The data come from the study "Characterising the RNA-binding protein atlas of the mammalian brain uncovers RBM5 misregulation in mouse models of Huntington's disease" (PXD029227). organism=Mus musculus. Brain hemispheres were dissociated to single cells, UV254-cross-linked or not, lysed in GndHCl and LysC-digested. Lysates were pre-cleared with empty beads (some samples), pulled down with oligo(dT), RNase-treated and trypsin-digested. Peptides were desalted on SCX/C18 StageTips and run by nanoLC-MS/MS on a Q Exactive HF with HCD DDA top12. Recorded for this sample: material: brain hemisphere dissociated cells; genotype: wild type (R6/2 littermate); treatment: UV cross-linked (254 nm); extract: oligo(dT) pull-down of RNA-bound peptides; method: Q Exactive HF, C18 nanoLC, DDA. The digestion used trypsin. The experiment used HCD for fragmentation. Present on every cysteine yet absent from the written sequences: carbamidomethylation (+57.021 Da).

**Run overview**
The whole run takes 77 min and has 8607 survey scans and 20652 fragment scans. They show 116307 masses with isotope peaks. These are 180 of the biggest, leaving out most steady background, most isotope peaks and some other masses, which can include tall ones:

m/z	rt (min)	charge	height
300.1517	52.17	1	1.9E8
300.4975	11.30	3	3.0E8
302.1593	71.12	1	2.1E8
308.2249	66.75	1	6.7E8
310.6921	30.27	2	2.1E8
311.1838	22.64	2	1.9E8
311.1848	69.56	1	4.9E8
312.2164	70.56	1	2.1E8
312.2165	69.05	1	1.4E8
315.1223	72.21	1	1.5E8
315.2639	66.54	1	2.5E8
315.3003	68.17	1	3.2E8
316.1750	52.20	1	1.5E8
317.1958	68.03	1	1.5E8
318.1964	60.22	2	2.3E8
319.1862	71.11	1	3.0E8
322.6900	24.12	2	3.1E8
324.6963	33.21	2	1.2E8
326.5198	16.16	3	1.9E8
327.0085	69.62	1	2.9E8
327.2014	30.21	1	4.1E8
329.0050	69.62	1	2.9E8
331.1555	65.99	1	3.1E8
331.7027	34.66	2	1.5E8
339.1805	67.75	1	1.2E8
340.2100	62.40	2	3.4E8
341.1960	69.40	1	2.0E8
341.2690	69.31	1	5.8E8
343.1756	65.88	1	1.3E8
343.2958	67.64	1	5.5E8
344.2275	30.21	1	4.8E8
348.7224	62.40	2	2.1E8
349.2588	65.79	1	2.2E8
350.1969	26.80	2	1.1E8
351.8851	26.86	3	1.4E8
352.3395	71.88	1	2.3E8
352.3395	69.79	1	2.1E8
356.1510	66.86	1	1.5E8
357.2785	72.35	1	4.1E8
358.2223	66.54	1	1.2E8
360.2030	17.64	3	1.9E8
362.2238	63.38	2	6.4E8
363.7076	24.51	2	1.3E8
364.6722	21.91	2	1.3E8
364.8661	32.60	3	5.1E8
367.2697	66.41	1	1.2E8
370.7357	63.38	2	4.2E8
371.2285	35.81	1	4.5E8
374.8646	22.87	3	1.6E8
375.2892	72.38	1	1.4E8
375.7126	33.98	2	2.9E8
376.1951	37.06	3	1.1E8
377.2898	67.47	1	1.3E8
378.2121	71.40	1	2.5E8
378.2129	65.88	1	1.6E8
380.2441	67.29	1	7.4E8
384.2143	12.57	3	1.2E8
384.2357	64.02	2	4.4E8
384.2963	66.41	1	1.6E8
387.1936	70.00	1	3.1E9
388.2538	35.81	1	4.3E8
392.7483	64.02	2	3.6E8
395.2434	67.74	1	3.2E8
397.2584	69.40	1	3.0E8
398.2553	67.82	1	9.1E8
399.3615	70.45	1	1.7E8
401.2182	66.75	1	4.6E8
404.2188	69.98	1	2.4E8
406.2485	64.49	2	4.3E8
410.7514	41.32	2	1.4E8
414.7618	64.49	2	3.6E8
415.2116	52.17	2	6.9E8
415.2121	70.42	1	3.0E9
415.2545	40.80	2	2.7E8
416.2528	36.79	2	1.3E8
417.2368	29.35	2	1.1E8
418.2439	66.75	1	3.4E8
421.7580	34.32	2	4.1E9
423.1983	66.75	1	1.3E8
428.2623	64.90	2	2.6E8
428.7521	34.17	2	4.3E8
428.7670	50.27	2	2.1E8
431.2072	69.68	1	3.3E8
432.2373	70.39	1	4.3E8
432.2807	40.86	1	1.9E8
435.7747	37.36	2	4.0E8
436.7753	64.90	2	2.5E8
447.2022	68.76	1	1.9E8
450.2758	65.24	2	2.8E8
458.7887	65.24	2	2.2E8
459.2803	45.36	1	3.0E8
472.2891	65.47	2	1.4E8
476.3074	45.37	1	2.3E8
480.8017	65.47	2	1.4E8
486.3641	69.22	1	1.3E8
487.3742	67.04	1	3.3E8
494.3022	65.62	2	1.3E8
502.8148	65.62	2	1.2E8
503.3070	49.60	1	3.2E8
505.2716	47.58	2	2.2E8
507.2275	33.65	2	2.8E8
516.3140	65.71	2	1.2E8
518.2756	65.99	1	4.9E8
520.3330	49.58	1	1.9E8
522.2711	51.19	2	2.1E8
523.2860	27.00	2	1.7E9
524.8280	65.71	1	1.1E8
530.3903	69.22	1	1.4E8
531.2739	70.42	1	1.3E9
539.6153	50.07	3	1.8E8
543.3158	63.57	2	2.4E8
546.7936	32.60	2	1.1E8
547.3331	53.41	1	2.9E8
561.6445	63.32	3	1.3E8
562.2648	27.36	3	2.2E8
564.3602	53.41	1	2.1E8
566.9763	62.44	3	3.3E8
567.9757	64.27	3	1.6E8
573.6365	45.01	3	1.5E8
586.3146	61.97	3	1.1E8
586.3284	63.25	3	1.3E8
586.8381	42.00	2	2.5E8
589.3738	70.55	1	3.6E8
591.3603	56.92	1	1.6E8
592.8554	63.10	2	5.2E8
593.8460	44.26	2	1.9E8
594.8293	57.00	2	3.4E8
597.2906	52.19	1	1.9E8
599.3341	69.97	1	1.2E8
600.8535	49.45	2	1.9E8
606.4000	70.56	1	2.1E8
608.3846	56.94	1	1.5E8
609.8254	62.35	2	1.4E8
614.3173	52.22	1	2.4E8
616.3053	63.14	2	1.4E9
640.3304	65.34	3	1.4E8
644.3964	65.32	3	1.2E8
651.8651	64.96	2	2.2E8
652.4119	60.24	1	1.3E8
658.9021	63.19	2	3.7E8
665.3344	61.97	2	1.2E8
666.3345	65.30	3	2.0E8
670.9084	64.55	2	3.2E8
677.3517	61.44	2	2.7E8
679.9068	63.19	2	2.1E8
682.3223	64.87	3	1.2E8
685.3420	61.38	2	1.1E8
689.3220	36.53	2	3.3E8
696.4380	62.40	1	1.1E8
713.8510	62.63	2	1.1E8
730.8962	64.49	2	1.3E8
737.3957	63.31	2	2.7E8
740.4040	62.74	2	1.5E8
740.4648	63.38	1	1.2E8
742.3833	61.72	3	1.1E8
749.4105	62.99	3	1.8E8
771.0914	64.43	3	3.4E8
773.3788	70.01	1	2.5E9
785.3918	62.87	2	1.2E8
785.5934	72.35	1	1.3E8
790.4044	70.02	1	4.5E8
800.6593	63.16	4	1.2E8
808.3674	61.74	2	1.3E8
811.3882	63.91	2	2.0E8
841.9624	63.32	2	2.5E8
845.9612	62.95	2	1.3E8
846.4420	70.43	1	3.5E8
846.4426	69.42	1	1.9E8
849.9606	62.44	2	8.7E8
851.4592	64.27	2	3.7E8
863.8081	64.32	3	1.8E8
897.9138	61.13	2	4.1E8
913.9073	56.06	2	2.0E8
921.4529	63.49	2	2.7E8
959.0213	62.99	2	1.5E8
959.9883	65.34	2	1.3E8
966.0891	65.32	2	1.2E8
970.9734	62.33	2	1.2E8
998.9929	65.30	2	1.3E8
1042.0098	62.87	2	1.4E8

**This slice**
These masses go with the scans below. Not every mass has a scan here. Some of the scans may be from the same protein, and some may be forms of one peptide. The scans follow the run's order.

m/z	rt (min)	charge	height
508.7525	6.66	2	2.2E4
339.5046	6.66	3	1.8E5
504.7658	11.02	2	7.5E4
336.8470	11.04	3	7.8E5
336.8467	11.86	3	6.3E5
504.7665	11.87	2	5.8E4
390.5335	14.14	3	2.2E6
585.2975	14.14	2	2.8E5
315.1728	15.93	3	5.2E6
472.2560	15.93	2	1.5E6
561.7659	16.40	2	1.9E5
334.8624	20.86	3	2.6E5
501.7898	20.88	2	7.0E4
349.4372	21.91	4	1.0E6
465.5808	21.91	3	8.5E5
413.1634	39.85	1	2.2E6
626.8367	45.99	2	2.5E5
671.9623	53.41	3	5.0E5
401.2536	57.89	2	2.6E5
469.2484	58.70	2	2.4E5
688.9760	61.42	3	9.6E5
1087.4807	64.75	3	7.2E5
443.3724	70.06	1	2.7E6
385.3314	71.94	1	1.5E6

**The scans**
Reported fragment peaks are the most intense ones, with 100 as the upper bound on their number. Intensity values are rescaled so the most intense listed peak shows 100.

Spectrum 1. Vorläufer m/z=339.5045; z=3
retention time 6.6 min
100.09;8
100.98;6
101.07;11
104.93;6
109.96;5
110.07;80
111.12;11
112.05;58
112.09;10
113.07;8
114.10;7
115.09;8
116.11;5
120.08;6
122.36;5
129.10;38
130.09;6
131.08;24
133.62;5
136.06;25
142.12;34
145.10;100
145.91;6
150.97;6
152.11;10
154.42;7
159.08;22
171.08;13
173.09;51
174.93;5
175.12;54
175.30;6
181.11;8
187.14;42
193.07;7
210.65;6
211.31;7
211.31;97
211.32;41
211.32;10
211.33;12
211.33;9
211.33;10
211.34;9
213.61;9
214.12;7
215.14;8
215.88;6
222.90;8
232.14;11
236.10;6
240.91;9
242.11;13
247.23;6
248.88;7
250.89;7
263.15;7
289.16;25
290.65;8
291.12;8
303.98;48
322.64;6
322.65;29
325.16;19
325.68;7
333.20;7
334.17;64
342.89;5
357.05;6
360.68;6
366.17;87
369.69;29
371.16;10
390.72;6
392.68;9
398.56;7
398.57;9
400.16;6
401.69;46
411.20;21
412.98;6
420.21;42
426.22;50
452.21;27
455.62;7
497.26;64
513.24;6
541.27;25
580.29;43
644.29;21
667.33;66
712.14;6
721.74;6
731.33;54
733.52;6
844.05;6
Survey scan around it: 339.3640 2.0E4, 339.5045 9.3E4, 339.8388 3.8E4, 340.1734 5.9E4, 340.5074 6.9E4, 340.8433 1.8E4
Fragment matches: y1 +R at 175.12; y2 +N at 289.16; y3 +H at 426.22; y3++ at 213.61; y4 +A at 497.26; y5 +M(ox) at 644.29; y5++ at 322.65; y6 +S at 731.33; y6++ at 366.17; y7++ +A at 401.69; y8++ +T at 452.21; b2 +IT at 215.14; y5-CH4SO at 580.29; y5-CH4SO++ at 290.65; y6-CH4SO at 667.33; y6-CH4SO++ at 334.17; y7-CH4SO++ at 369.69; y7-H2O++ at 392.68; y8-CH4SO++ at 420.21; a2 at 187.14; imm H at 110.07; imm R-NH3 at 112.09
Rank 1: ITASM(ox)AHNR (confidence 99%)

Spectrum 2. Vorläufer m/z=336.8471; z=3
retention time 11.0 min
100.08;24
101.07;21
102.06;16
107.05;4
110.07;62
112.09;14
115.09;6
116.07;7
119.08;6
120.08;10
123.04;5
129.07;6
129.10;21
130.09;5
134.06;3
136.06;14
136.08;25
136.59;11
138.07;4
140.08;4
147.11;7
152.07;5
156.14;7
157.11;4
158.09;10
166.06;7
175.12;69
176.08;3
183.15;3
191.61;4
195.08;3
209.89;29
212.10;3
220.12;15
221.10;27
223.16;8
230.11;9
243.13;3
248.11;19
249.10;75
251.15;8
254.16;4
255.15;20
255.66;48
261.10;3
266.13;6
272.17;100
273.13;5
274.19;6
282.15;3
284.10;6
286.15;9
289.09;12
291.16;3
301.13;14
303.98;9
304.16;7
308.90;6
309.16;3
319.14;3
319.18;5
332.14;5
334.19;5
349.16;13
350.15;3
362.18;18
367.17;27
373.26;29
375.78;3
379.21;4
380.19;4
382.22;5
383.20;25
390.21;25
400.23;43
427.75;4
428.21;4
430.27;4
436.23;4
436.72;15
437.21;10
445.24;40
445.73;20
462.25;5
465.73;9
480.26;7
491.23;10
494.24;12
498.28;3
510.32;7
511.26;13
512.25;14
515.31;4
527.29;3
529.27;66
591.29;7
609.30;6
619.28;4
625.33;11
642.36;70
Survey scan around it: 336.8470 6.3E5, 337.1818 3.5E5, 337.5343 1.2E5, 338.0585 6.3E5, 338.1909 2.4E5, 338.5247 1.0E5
Fragment matches: y1 +R at 175.12; y2 +P at 272.17; y2++ at 136.59; y3 +Q at 400.23; y4 +Q(deam) at 529.27; y5 +I at 642.36; y6++ +H at 390.21; b2 +TQ at 230.11; b3 +H at 367.17; b4 +I at 480.26; b5 +Q(deam) at 609.30; y1-H2O at 157.11; y1-NH3 at 158.09; y2-H2O at 254.16; y2-NH3 at 255.15; y3-H2O at 382.22; y3-NH3 at 383.20; y4-H2O at 511.26; y4-NH3 at 512.25; y5-NH3 at 625.33; y7-NH3++ at 445.73; b2-H2O at 212.10; b3-H2O at 349.16; b3-NH3 at 350.15; b4-H2O at 462.25; b5-H2O at 591.29; int. HI-CO at 223.16; int. IQ(deam) at 243.13; int. HI at 251.15; int. QH at 266.13; int. QHI at 379.21; int. HIQ(deam) at 380.19; imm Q at 101.07; imm H at 110.07; imm R-NH3 at 112.09
Rank 1: TQHIQ(deam)QPR (confidence 99%)

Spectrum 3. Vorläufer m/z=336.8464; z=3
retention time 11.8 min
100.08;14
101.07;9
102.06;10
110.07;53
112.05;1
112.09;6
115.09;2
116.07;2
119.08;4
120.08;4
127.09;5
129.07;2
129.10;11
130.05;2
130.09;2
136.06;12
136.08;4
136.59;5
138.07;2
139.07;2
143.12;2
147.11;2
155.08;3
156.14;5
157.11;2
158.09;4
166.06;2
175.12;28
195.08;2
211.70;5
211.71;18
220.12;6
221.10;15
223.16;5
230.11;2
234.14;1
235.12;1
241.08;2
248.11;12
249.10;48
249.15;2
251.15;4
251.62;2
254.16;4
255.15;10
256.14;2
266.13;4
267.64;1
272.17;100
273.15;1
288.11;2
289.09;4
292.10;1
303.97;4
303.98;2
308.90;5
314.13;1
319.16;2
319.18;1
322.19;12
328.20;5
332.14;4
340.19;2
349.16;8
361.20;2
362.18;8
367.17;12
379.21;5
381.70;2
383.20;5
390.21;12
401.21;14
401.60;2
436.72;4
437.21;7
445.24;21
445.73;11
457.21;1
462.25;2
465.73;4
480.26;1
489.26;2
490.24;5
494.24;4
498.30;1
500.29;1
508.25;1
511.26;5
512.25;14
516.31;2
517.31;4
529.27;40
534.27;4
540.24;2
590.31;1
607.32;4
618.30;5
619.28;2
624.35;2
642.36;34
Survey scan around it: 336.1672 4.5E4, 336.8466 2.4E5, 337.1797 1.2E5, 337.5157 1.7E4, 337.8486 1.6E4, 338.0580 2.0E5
The same precursor as scan 2. A modification may sit on another residue here, which would move the fragments between the two sites. Recurring here: that scan's b3, b4, y1, y2, y2++, y4, y5 and y6++.
Fragment matches: y1 +R at 175.12; y2 +P at 272.17; y2++ at 136.59; y3 +Q(deam) at 401.21; y4 +Q at 529.27; y5 +I at 642.36; y6++ +H at 390.21; b2 +TQ at 230.11; b3 +H at 367.17; b4 +I at 480.26; y1-H2O at 157.11; y1-NH3 at 158.09; y2-H2O at 254.16; y2-NH3 at 255.15; y3-H2O at 383.20; y4-H2O at 511.26; y4-NH3 at 512.25; y6-NH3++ at 381.70; y7-NH3++ at 445.73; b3-H2O at 349.16; b4-H2O at 462.25; b5-H2O at 590.31; int. HI-CO at 223.16; int. HI at 251.15; int. QH at 266.13; int. QHI at 379.21; int. HIQQ(deam) at 508.25; imm Q at 101.07; imm H at 110.07; imm R-NH3 at 112.09
Rank 1: TQHIQQ(deam)PR (confidence 99%)

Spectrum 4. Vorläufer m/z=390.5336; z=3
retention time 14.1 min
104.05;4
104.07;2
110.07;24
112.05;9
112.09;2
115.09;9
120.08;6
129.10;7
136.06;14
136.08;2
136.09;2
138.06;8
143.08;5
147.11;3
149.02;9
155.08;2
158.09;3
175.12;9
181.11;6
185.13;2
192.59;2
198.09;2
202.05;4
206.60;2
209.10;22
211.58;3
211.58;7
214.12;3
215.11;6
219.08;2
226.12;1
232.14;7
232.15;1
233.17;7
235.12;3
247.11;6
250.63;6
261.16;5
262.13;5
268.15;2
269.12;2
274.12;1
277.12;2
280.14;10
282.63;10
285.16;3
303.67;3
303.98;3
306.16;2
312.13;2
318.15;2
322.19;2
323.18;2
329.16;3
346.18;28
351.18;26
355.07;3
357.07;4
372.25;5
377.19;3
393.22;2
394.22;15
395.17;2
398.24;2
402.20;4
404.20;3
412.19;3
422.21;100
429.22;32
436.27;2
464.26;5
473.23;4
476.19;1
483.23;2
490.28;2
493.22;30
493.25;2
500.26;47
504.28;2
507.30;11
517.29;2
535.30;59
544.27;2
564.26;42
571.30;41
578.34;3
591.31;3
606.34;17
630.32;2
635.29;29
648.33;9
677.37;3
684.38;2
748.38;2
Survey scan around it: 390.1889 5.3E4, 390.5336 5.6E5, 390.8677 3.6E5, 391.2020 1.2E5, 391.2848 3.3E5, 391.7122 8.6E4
Fragment matches: y1 +R at 175.12; y2 +G at 232.14; y3 +N at 346.18; y4 +M(ox) at 493.22; y4++ at 247.11; y5 +A at 564.26; y5++ at 282.63; y6 +A at 635.29; y6++ at 318.15; y7 +L at 748.38; b2 +HA at 209.10; b3 +A at 280.14; b4 +A at 351.18; b5 +A at 422.21; b6 +L at 535.30; b6++ at 268.15; b7 +A at 606.34; b7++ at 303.67; b8 +A at 677.37; y1-NH3 at 158.09; y2-NH3 at 215.11; y3-NH3 at 329.16; y4-CH4SO at 429.22; y4-NH3 at 476.19; y5-CH4SO at 500.26; y5-CH4SO++ at 250.63; y5-NH3++ at 274.12; y6-CH4SO at 571.30; y7-CH4SO at 684.38; b3-H2O at 262.13; b5-H2O at 404.20; b6-H2O at 517.29; a2 at 181.11; a4 at 323.18; a5 at 394.22; a6 at 507.30; a7 at 578.34; int. AA-CO at 115.09; int. AA at 143.08; int. AL at 185.13; int. AAA at 214.12; int. AM(ox) at 219.08; int. AAAA at 285.16; imm M at 104.05; imm H at 110.07; imm R-NH3 at 112.09
Rank 1: HAAAALAAM(ox)NGR (confidence 99%)

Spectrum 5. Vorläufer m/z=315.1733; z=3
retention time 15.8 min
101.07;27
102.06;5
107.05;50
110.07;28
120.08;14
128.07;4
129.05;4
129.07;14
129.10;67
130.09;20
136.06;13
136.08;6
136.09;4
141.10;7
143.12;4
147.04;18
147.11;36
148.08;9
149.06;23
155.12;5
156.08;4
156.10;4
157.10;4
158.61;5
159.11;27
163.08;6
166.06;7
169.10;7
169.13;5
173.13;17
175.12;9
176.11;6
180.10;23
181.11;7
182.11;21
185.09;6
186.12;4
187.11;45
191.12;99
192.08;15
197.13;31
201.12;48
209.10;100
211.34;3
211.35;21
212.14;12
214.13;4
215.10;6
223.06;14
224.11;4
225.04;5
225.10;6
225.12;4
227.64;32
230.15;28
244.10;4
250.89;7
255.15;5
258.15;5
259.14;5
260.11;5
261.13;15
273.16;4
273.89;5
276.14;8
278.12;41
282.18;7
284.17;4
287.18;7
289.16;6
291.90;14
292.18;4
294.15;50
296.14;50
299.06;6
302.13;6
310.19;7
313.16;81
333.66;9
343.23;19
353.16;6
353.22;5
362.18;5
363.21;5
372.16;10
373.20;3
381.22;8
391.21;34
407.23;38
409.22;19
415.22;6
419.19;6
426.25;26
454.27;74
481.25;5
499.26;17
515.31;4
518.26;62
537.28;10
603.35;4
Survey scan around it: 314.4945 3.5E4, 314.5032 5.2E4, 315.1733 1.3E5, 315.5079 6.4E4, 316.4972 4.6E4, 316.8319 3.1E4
Fragment matches: y1 +K at 147.11; y2 +M(ox) at 294.15; y3 +I at 407.23; b2 +AH at 209.10; b3 +S at 296.14; b4 +I at 409.22; b5 +Q at 537.28; y1-H2O at 129.10; y1-NH3 at 130.09; y2-CH4SO at 230.15; y2-H2O at 276.14; y3-CH4SO at 343.23; y4-NH3 at 518.26; b3-H2O at 278.12; b4-H2O at 391.21; a2 at 181.11; a4 at 381.22; imm Q at 101.07; imm H at 110.07
Rank 1: AHSIQIM(ox)K (confidence 99%)

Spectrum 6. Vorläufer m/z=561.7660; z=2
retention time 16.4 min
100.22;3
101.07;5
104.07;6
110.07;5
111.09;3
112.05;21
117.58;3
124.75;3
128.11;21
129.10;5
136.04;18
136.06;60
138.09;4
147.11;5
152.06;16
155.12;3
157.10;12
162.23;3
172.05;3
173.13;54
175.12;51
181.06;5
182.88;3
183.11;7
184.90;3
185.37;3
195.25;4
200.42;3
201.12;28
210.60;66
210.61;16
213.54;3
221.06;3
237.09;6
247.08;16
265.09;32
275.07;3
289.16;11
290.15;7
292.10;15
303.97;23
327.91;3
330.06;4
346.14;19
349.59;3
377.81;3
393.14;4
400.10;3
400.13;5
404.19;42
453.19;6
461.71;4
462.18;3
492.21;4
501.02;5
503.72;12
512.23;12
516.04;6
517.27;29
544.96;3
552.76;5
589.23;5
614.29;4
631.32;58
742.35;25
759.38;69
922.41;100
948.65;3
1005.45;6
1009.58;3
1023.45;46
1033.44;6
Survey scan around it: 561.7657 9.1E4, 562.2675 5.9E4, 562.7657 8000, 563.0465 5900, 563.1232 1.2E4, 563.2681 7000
Fragment matches: y1 +R at 175.12; y2 +D at 290.15; y3 +N at 404.19; y4 +L at 517.27; y5 +N at 631.32; y6 +Q at 759.38; y7 +M(diox) at 922.41; y7++ at 461.71; y8 +T at 1023.45; y8++ at 512.23; b2 +VT at 201.12; b4 +M(diox)Q at 492.21; y5-NH3 at 614.29; y6-NH3 at 742.35; y7-NH3++ at 453.19; y8-H2O at 1005.45; y8-NH3++ at 503.72; b2-H2O at 183.11; b3-H2O at 346.14; b5-NH3 at 589.23; a2 at 173.13; parent-H2O++ at 552.76; int. TM(diox)-CO at 237.09; int. TM(diox)-H2O at 247.08; int. TM(diox) at 265.09; int. M(diox)Q at 292.10; int. TM(diox)Q at 393.14; imm Q at 101.07
Rank 1: VTM(diox)QNLNDR (confidence 90%)

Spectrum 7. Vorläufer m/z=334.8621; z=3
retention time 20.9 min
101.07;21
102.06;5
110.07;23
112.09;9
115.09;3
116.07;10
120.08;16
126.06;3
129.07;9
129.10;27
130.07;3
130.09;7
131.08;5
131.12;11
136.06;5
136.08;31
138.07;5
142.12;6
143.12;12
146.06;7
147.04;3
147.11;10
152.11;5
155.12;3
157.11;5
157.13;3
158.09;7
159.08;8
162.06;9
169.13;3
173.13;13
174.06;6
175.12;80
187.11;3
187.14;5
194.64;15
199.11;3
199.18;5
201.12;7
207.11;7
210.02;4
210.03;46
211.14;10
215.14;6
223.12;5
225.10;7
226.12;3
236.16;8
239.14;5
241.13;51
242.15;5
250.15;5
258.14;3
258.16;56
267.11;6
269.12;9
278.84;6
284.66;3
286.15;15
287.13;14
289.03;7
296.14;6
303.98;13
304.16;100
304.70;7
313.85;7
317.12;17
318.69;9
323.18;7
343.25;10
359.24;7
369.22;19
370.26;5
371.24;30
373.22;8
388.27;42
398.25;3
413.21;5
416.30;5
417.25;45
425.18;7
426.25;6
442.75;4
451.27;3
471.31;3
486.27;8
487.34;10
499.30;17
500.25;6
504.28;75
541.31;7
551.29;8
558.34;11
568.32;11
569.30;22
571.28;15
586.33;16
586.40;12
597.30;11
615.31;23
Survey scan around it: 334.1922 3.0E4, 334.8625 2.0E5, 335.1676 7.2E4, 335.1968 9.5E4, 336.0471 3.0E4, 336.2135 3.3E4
Fragment matches: y1 +R at 175.12; y2 +E at 304.16; y3 +L at 417.25; y4 +S at 504.28; y7++ +RLQ at 451.27; b2 +TR at 258.16; b3 +L at 371.24; b4 +Q at 499.30; b4++ at 250.15; b5 +S at 586.33; y1-H2O at 157.11; y1-NH3 at 158.09; y2-H2O at 286.15; y2-NH3 at 287.13; y4-H2O at 486.27; y5-NH3 at 615.31; y7-NH3++ at 442.75; b2-NH3 at 241.13; b5-H2O at 568.32; b5-NH3 at 569.30; b5-H2O++ at 284.66; a3 at 343.25; a4 at 471.31; a5 at 558.34; int. SL-CO at 173.13; int. SL at 201.12; int. LQ at 242.15; int. RLQ at 398.25; imm Q at 101.07; imm E at 102.06; imm R-NH3 at 112.09
Rank 1: TRLQSLER (confidence 99%)

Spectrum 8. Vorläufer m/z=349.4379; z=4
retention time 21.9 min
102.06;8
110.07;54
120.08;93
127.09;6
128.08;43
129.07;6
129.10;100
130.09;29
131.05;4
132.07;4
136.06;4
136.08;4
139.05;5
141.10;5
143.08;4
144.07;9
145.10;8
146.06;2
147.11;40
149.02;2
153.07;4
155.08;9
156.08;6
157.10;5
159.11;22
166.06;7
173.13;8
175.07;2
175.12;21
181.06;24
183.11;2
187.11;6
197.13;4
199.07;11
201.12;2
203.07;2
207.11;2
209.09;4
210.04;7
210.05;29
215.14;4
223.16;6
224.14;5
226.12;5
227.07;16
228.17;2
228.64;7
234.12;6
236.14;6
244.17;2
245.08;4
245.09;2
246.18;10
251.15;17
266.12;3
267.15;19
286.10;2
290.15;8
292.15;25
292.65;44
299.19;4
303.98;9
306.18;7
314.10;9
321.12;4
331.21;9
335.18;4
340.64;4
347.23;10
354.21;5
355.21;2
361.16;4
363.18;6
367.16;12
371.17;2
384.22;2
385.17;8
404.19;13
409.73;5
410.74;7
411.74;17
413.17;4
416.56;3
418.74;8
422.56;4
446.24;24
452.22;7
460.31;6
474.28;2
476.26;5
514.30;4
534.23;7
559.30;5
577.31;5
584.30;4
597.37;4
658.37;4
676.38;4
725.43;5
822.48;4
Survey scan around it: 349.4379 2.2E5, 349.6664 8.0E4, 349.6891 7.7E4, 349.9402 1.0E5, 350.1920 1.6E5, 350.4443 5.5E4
Fragment matches: y1 +K at 147.11; y2 +V at 246.18; y3 +T at 347.23; y4 +L at 460.31; y5 +H at 597.37; y5++ at 299.19; y7 +GA at 725.43; y8 +P at 822.48; y8++ at 411.74; y10+++ +QI at 355.21; y11+++ +S at 384.22; y12+++ +D at 422.56; b2 +ED at 245.08; y1-H2O at 129.10; y1-NH3 at 130.09; y2-H2O at 228.17; y7-H2O++ at 354.21; b2-H2O at 227.07; b3-H2O at 314.10; a1 at 102.06; int. PGA at 226.12; int. GAH at 266.12; int. PGAH at 363.18; int. PGAHL at 476.26; int. PGAHLT at 577.31; imm H at 110.07
Rank 1: EDSQIPGAHLTVK (confidence 99%)

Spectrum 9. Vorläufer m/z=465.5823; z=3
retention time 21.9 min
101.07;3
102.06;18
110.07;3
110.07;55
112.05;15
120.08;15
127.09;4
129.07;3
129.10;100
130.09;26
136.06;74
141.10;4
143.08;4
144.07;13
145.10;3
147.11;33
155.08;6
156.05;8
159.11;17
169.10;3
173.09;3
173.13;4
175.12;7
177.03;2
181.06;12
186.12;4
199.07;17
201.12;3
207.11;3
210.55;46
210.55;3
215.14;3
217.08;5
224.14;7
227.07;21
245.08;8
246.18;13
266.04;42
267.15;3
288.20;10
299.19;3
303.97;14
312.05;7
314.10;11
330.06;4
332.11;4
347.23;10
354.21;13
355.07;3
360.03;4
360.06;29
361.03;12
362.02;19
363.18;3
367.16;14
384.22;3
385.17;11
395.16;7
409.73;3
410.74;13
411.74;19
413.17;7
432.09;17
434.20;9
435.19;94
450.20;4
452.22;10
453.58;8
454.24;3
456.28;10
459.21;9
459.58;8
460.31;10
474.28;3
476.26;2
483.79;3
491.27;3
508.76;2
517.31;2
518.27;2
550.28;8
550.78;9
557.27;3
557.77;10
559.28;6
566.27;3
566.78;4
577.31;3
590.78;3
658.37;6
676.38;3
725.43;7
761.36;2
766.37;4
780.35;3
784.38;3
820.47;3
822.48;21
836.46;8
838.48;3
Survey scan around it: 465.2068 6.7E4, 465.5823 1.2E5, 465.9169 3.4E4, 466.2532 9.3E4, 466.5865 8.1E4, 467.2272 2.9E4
The same neutral mass as scan 8, at another charge and at about the same time. Shared peaks include scan 8's y2, y3, y4, y5++, y7, y8, y8++ and y11+++.
Fragment matches: y1 +K at 147.11; y2 +V at 246.18; y3 +T at 347.23; y4 +L at 460.31; y5++ +H at 299.19; y7 +GA at 725.43; y8 +P at 822.48; y8++ at 411.74; y11+++ +SQI at 384.22; b2 +ED at 245.08; b3 +S at 332.11; y1-H2O at 129.10; y1-NH3 at 130.09; y7-H2O++ at 354.21; b2-H2O at 227.07; b3-H2O at 314.10; b8-H2O at 780.35; b9-H2O++ at 459.21; b11-H2O++ at 566.27; a1 at 102.06; a2 at 217.08; parent-H2O+++ at 459.58; int. PGAH at 363.18; int. PGAHL at 476.26; int. PGAHLT at 577.31; imm Q at 101.07; imm H at 110.07; b11-H2O++ isotope at 566.78
Rank 1: EDSQIPGAHLTVK (confidence 99%)

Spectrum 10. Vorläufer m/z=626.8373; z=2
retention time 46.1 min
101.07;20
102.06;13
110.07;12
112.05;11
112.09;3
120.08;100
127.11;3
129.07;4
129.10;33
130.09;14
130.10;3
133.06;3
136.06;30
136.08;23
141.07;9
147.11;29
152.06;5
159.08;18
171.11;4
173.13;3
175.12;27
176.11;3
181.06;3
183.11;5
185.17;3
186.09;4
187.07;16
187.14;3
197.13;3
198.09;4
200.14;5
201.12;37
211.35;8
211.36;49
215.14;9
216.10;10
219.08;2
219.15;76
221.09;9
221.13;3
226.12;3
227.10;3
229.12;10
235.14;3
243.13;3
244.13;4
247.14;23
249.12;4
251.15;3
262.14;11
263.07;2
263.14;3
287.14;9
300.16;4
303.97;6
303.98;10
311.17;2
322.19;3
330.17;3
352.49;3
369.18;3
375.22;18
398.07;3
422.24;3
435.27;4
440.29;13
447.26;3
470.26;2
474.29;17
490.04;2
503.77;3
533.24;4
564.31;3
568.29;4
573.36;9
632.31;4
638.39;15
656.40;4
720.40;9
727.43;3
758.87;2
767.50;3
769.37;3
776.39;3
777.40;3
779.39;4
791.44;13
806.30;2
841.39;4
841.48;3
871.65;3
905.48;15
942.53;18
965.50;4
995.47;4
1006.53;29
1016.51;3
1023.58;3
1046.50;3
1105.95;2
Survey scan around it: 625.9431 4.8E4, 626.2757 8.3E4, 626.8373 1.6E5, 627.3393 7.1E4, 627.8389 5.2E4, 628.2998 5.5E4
Fragment matches: y1 +K at 147.11; y2 +D at 262.14; y3 +L at 375.22; y4 +V at 474.29; y5 +V at 573.36; y6 +M(ox) at 720.40; y7 +A at 791.44; y8 +N at 905.48; y9 +T at 1006.53; y9++ at 503.77; b2 +VF at 247.14; y1-H2O at 129.10; y1-NH3 at 130.09; y2-H2O at 244.13; y6-CH4SO at 656.40; y7-CH4SO at 727.43; y8-CH4SO at 841.48; y9-CH4SO at 942.53; y10-H2O++ at 568.29; a2 at 219.15; int. TNA at 287.14; imm F at 120.08
Rank 1: VFTNAM(ox)VVLDK (confidence 99%)

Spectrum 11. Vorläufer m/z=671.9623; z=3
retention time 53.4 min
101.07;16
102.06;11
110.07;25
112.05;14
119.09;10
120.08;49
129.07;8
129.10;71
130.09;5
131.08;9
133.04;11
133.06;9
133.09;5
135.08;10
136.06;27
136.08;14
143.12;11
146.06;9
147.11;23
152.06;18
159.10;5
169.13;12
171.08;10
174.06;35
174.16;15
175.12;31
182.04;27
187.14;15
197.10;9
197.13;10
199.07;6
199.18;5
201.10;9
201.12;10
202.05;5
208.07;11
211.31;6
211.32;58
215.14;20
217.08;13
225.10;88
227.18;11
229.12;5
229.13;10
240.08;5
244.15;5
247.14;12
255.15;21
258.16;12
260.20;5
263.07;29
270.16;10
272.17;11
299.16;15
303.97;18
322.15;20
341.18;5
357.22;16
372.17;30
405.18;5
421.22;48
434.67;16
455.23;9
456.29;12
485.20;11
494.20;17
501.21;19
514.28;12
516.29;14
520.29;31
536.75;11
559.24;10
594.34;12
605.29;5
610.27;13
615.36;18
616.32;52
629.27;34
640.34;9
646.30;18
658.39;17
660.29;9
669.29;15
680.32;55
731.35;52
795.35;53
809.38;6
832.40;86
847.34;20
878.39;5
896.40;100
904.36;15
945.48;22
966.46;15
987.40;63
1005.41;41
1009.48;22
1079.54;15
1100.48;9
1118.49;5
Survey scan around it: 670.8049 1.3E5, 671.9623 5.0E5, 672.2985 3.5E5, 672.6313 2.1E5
Fragment matches: y1 +R at 175.12; y2 +M(ox) at 322.15; y3 +V at 421.22; y4 +V at 520.29; y5 +C at 680.32; y6 +D at 795.35; y7 +T at 896.40; y8 +L at 1009.48; b2 +SH at 225.10; b3 +F at 372.17; b4 +E at 501.21; b5 +Q at 629.27; b6 +W(diox) at 847.34; b7 +G at 904.36; b8 +T at 1005.41; b9 +L at 1118.49; b10++ +T at 610.27; y2-CH4SO at 258.16; y3-CH4SO at 357.22; y4-CH4SO at 456.29; y5-CH4SO at 616.32; y6-CH4SO at 731.35; y7-CH4SO at 832.40; y7-H2O at 878.39; y8-CH4SO at 945.48; b8-H2O at 987.40; b8-H2O++ at 494.20; b9-H2O at 1100.48; a2 at 197.10; int. TL-CO at 187.14; int. TL-H2O at 197.13; int. TD-H2O at 199.07; int. TL at 215.14; int. TD at 217.08; int. FEQ at 405.18; imm Q at 101.07; imm E at 102.06; imm H at 110.07; imm F at 120.08; imm C(cam) at 133.04
Rank 1: SHFEQW(diox)GTLTDCVVM(ox)R (confidence 90%)

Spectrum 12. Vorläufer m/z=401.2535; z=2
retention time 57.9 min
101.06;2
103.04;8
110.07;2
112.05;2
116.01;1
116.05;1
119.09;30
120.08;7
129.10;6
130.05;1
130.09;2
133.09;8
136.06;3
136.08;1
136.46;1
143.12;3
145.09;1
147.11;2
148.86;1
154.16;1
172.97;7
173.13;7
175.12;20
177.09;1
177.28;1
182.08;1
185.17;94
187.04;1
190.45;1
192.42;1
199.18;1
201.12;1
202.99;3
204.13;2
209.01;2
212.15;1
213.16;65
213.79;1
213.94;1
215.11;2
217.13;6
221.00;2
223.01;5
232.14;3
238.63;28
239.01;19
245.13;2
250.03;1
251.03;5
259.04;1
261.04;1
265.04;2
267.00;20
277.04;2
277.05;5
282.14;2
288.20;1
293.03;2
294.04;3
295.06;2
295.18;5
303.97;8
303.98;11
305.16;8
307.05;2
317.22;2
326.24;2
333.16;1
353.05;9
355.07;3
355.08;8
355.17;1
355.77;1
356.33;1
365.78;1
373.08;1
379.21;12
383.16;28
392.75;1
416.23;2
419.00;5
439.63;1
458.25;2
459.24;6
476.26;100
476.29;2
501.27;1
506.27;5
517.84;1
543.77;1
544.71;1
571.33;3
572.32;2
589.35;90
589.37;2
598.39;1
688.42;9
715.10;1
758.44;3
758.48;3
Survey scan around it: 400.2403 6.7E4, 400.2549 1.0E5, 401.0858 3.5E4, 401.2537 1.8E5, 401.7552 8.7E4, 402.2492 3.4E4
Fragment matches: y1 +R at 175.12; y2 +G at 232.14; y3 +F at 379.21; y4 +P at 476.26; y4++ at 238.63; y5 +L at 589.35; y5++ at 295.18; y6 +V at 688.42; b2 +LV at 213.16; b3 +L at 326.24; y2-NH3 at 215.11; y4-H2O at 458.25; y4-NH3 at 459.24; y5-NH3 at 572.32; a2 at 185.17; int. PF-CO at 217.13; int. PF at 245.13; imm F at 120.08
Rank 1: LVLPFGR (confidence 99%)

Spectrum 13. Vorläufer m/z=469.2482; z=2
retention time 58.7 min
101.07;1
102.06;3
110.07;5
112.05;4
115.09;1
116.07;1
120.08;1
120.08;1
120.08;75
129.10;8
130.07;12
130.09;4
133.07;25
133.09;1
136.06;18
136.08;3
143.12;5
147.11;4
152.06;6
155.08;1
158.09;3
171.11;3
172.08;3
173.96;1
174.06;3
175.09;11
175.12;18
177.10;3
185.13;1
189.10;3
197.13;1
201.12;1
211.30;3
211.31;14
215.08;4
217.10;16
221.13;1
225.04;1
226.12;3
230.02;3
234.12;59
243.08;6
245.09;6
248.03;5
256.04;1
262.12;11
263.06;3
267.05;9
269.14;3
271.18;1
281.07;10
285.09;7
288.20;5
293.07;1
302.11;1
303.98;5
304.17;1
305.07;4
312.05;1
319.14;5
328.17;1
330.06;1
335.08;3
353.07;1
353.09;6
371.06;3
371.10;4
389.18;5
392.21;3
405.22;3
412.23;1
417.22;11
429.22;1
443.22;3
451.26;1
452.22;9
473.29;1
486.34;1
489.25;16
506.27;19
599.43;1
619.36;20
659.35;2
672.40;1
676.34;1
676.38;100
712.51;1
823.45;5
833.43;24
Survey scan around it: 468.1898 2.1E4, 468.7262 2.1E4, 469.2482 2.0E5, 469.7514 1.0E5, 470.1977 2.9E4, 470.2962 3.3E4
Fragment matches: y1 +R at 175.12; y2 +L at 288.20; y3 +W(diox) at 506.27; y4 +I at 619.36; y5 +G at 676.38; y6 +F at 823.45; y6++ at 412.23; b2 +NF at 262.12; b3 +G at 319.14; y1-NH3 at 158.09; y2-NH3 at 271.18; y3-NH3 at 489.25; y5-NH3 at 659.35; b2-NH3 at 245.09; b3-NH3 at 302.11; a2 at 234.12; int. GI-CO at 143.12; int. GI at 171.11; int. GIW(diox) at 389.18; imm F at 120.08
Rank 1: NFGIW(diox)LR (confidence 90%)

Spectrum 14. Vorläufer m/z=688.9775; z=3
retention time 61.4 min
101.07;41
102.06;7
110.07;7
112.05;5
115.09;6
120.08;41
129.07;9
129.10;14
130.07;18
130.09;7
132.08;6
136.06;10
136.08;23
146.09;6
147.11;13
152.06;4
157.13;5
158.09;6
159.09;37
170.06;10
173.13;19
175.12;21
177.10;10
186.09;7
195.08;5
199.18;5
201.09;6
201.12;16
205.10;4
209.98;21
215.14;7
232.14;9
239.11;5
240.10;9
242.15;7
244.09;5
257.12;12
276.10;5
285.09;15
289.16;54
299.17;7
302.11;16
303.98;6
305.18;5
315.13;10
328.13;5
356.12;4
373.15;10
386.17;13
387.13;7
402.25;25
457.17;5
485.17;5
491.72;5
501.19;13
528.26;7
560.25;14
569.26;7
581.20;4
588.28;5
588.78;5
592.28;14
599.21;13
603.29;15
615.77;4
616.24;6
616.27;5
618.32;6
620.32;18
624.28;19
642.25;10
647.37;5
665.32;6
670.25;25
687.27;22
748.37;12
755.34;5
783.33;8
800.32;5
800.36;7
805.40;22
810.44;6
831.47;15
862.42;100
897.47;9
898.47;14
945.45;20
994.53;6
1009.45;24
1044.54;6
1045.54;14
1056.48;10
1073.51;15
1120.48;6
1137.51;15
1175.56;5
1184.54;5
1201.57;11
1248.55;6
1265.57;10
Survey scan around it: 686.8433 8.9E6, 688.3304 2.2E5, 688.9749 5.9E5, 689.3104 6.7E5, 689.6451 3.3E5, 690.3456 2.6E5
Fragment matches: y1 +R at 175.12; y2 +G at 232.14; y3 +G at 289.16; y4 +L at 402.25; y5 +W(diox) at 620.32; y6 +Q at 748.37; y7 +G at 805.40; y8 +G at 862.42; y9 +M(ox) at 1009.45; y10 +Q at 1137.51; y10++ at 569.26; y11 +Q at 1265.57; b2 +WD at 302.11; b3 +A at 373.15; b5 +EN at 616.24; b6 +A at 687.27; b7 +I at 800.36; b9 +QQ at 1056.48; y1-NH3 at 158.09; y5-NH3 at 603.29; y9-CH4SO at 945.45; y10-CH4SO at 1073.51; y10-NH3 at 1120.48; y11-CH4SO at 1201.57; y11-NH3 at 1248.55; b5-NH3 at 599.21; b6-NH3 at 670.25; b7-NH3 at 783.33; int. NA at 186.09; int. AE at 201.09; int. IQ at 242.15; int. EN at 244.09; int. QQ at 257.12; int. QM(ox) at 276.10; int. NAI at 299.17; int. AEN at 315.13; int. AENA at 386.17; imm Q at 101.07; imm E at 102.06; imm W at 159.09
Rank 1: WDAENAIQQM(ox)GGQW(diox)LGGR (confidence 90%)

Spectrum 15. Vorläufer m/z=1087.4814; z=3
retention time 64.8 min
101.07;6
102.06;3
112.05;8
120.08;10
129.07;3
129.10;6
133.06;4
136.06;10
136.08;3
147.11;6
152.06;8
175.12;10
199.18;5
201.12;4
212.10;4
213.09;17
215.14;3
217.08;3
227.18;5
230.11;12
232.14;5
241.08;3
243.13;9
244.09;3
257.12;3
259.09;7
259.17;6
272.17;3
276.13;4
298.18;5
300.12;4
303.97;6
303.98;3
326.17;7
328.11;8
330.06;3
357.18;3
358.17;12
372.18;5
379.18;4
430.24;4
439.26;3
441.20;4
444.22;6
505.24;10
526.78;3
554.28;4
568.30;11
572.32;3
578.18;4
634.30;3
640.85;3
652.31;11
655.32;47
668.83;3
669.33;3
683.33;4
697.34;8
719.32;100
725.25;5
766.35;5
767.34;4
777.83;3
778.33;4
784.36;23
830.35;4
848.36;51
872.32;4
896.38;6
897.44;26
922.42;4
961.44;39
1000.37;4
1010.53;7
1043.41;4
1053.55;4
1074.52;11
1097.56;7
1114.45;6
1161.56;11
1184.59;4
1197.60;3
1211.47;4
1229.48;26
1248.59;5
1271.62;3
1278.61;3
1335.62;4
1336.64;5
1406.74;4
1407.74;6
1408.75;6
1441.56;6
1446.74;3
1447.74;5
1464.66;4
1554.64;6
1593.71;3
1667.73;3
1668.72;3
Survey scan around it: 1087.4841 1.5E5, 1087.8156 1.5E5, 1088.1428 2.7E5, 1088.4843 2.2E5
Fragment matches: y1 +R at 175.12; y2 +G at 232.14; y3 +M(ox) at 379.18; y6 +PNE at 719.32; y7 +E at 848.36; y8 +L at 961.44; y9 +L at 1074.52; y10 +S at 1161.56; y11 +S at 1248.59; y12 +S at 1335.62; y13 +E at 1464.66; y14 +E at 1593.71; b2 +TQ at 230.11; b3 +Q at 358.17; b4 +F at 505.24; b5 +F at 652.31; b6 +D at 767.34; b7 +E at 896.38; b8 +M(ox) at 1043.41; b9 +A at 1114.45; b10 +D at 1229.48; b12 +PD at 1441.56; b13 +L at 1554.64; b14 +L at 1667.73; y4-CH4SO at 444.22; y6-CH4SO at 655.32; y7-CH4SO at 784.36; y7-H2O at 830.35; y8-CH4SO at 897.44; y9-CH4SO at 1010.53; y10-CH4SO at 1097.56; y11-CH4SO at 1184.59; y12-CH4SO at 1271.62; b2-H2O at 212.10; b2-NH3 at 213.09; b5-H2O at 634.30; b10-H2O at 1211.47; int. LL-CO at 199.18; int. SL at 201.12; int. LE-CO at 215.14; int. ES at 217.08; int. LL at 227.18; int. EE-H2O at 241.08; int. LE at 243.13; int. NE at 244.09; int. QQ at 257.12; int. EE at 259.09; int. QF at 276.13; int. PDL at 326.17; int. DPD at 328.11; int. LEE at 372.18; int. PDLL at 439.26; int. DPDL at 441.20; int. PDLLE at 568.30; int. PDLLEE at 697.34; imm Q at 101.07; imm E at 102.06; imm F at 120.08; b14 isotope at 1668.72
Rank 1: TQQFFDEM(ox)ADPDLLEESSSLLEPNEM(ox)GR (confidence 99%)

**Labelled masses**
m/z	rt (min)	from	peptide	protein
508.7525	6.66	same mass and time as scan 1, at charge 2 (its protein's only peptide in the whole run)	ITASM(ox)AHNR	Slc4a1 (rests on one peptide)
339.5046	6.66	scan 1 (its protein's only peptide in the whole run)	ITASM(ox)AHNR	Slc4a1 (rests on one peptide)
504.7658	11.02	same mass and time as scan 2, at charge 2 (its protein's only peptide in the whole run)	TQHIQ(deam)QPR	Dap (rests on one peptide)
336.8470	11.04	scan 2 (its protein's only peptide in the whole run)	TQHIQ(deam)QPR	Dap (rests on one peptide)
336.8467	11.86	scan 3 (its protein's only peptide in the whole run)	TQHIQQ(deam)PR	Dap (rests on one peptide)
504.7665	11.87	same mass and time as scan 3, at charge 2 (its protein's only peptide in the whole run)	TQHIQQ(deam)PR	Dap (rests on one peptide)
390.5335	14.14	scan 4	HAAAALAAM(ox)NGR	Tia1
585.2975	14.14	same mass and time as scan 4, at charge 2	HAAAALAAM(ox)NGR	Tia1
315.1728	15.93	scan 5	AHSIQIM(ox)K	Rpl18a
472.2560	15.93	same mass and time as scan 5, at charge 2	AHSIQIM(ox)K	Rpl18a
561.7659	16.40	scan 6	VTM(diox)QNLNDR	KRT10 of Homo sapiens (or a close relative), a contaminant
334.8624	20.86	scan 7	TRLQSLER	Slc25a22
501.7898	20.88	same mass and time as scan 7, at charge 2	TRLQSLER	Slc25a22
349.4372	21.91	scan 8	EDSQIPGAHLTVK	a variant or close relative of Hnrnpa1
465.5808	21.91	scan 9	EDSQIPGAHLTVK	a variant or close relative of Hnrnpa1
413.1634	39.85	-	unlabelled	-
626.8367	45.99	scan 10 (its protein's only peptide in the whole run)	VFTNAM(ox)VVLDK	Rasgrf1 (rests on one peptide)
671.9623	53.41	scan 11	SHFEQW(diox)GTLTDCVVM(ox)R	Hnrnpa1
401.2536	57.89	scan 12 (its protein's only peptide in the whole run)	LVLPFGR	Fastk (rests on one peptide)
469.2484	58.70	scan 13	NFGIW(diox)LR	Rpl18a
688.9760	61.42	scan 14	WDAENAIQQM(ox)GGQW(diox)LGGR	Tia1
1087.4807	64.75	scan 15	TQQFFDEM(ox)ADPDLLEESSSLLEPNEM(ox)GR	a variant or close relative of Atp6v0a1
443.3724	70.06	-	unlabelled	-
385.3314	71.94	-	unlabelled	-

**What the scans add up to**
- Scans 4 and 14: 2 peptides of Cytotoxic granule associated RNA binding protein TIA1 (Tia1, P52912). These scans cover residues 58-69 and 158-175 of its 386 residues.
- Scans 5 and 13: 2 peptides of Large ribosomal subunit protein eL20 (Rpl18a, P62717). These scans cover residues 77-83 and 121-128 of its 176 residues.
- Scans 8, 9 and 11: 2 peptides of Heterogeneous nuclear ribonucleoprotein A1 (Hnrnpa1, P49312) or of its close relatives.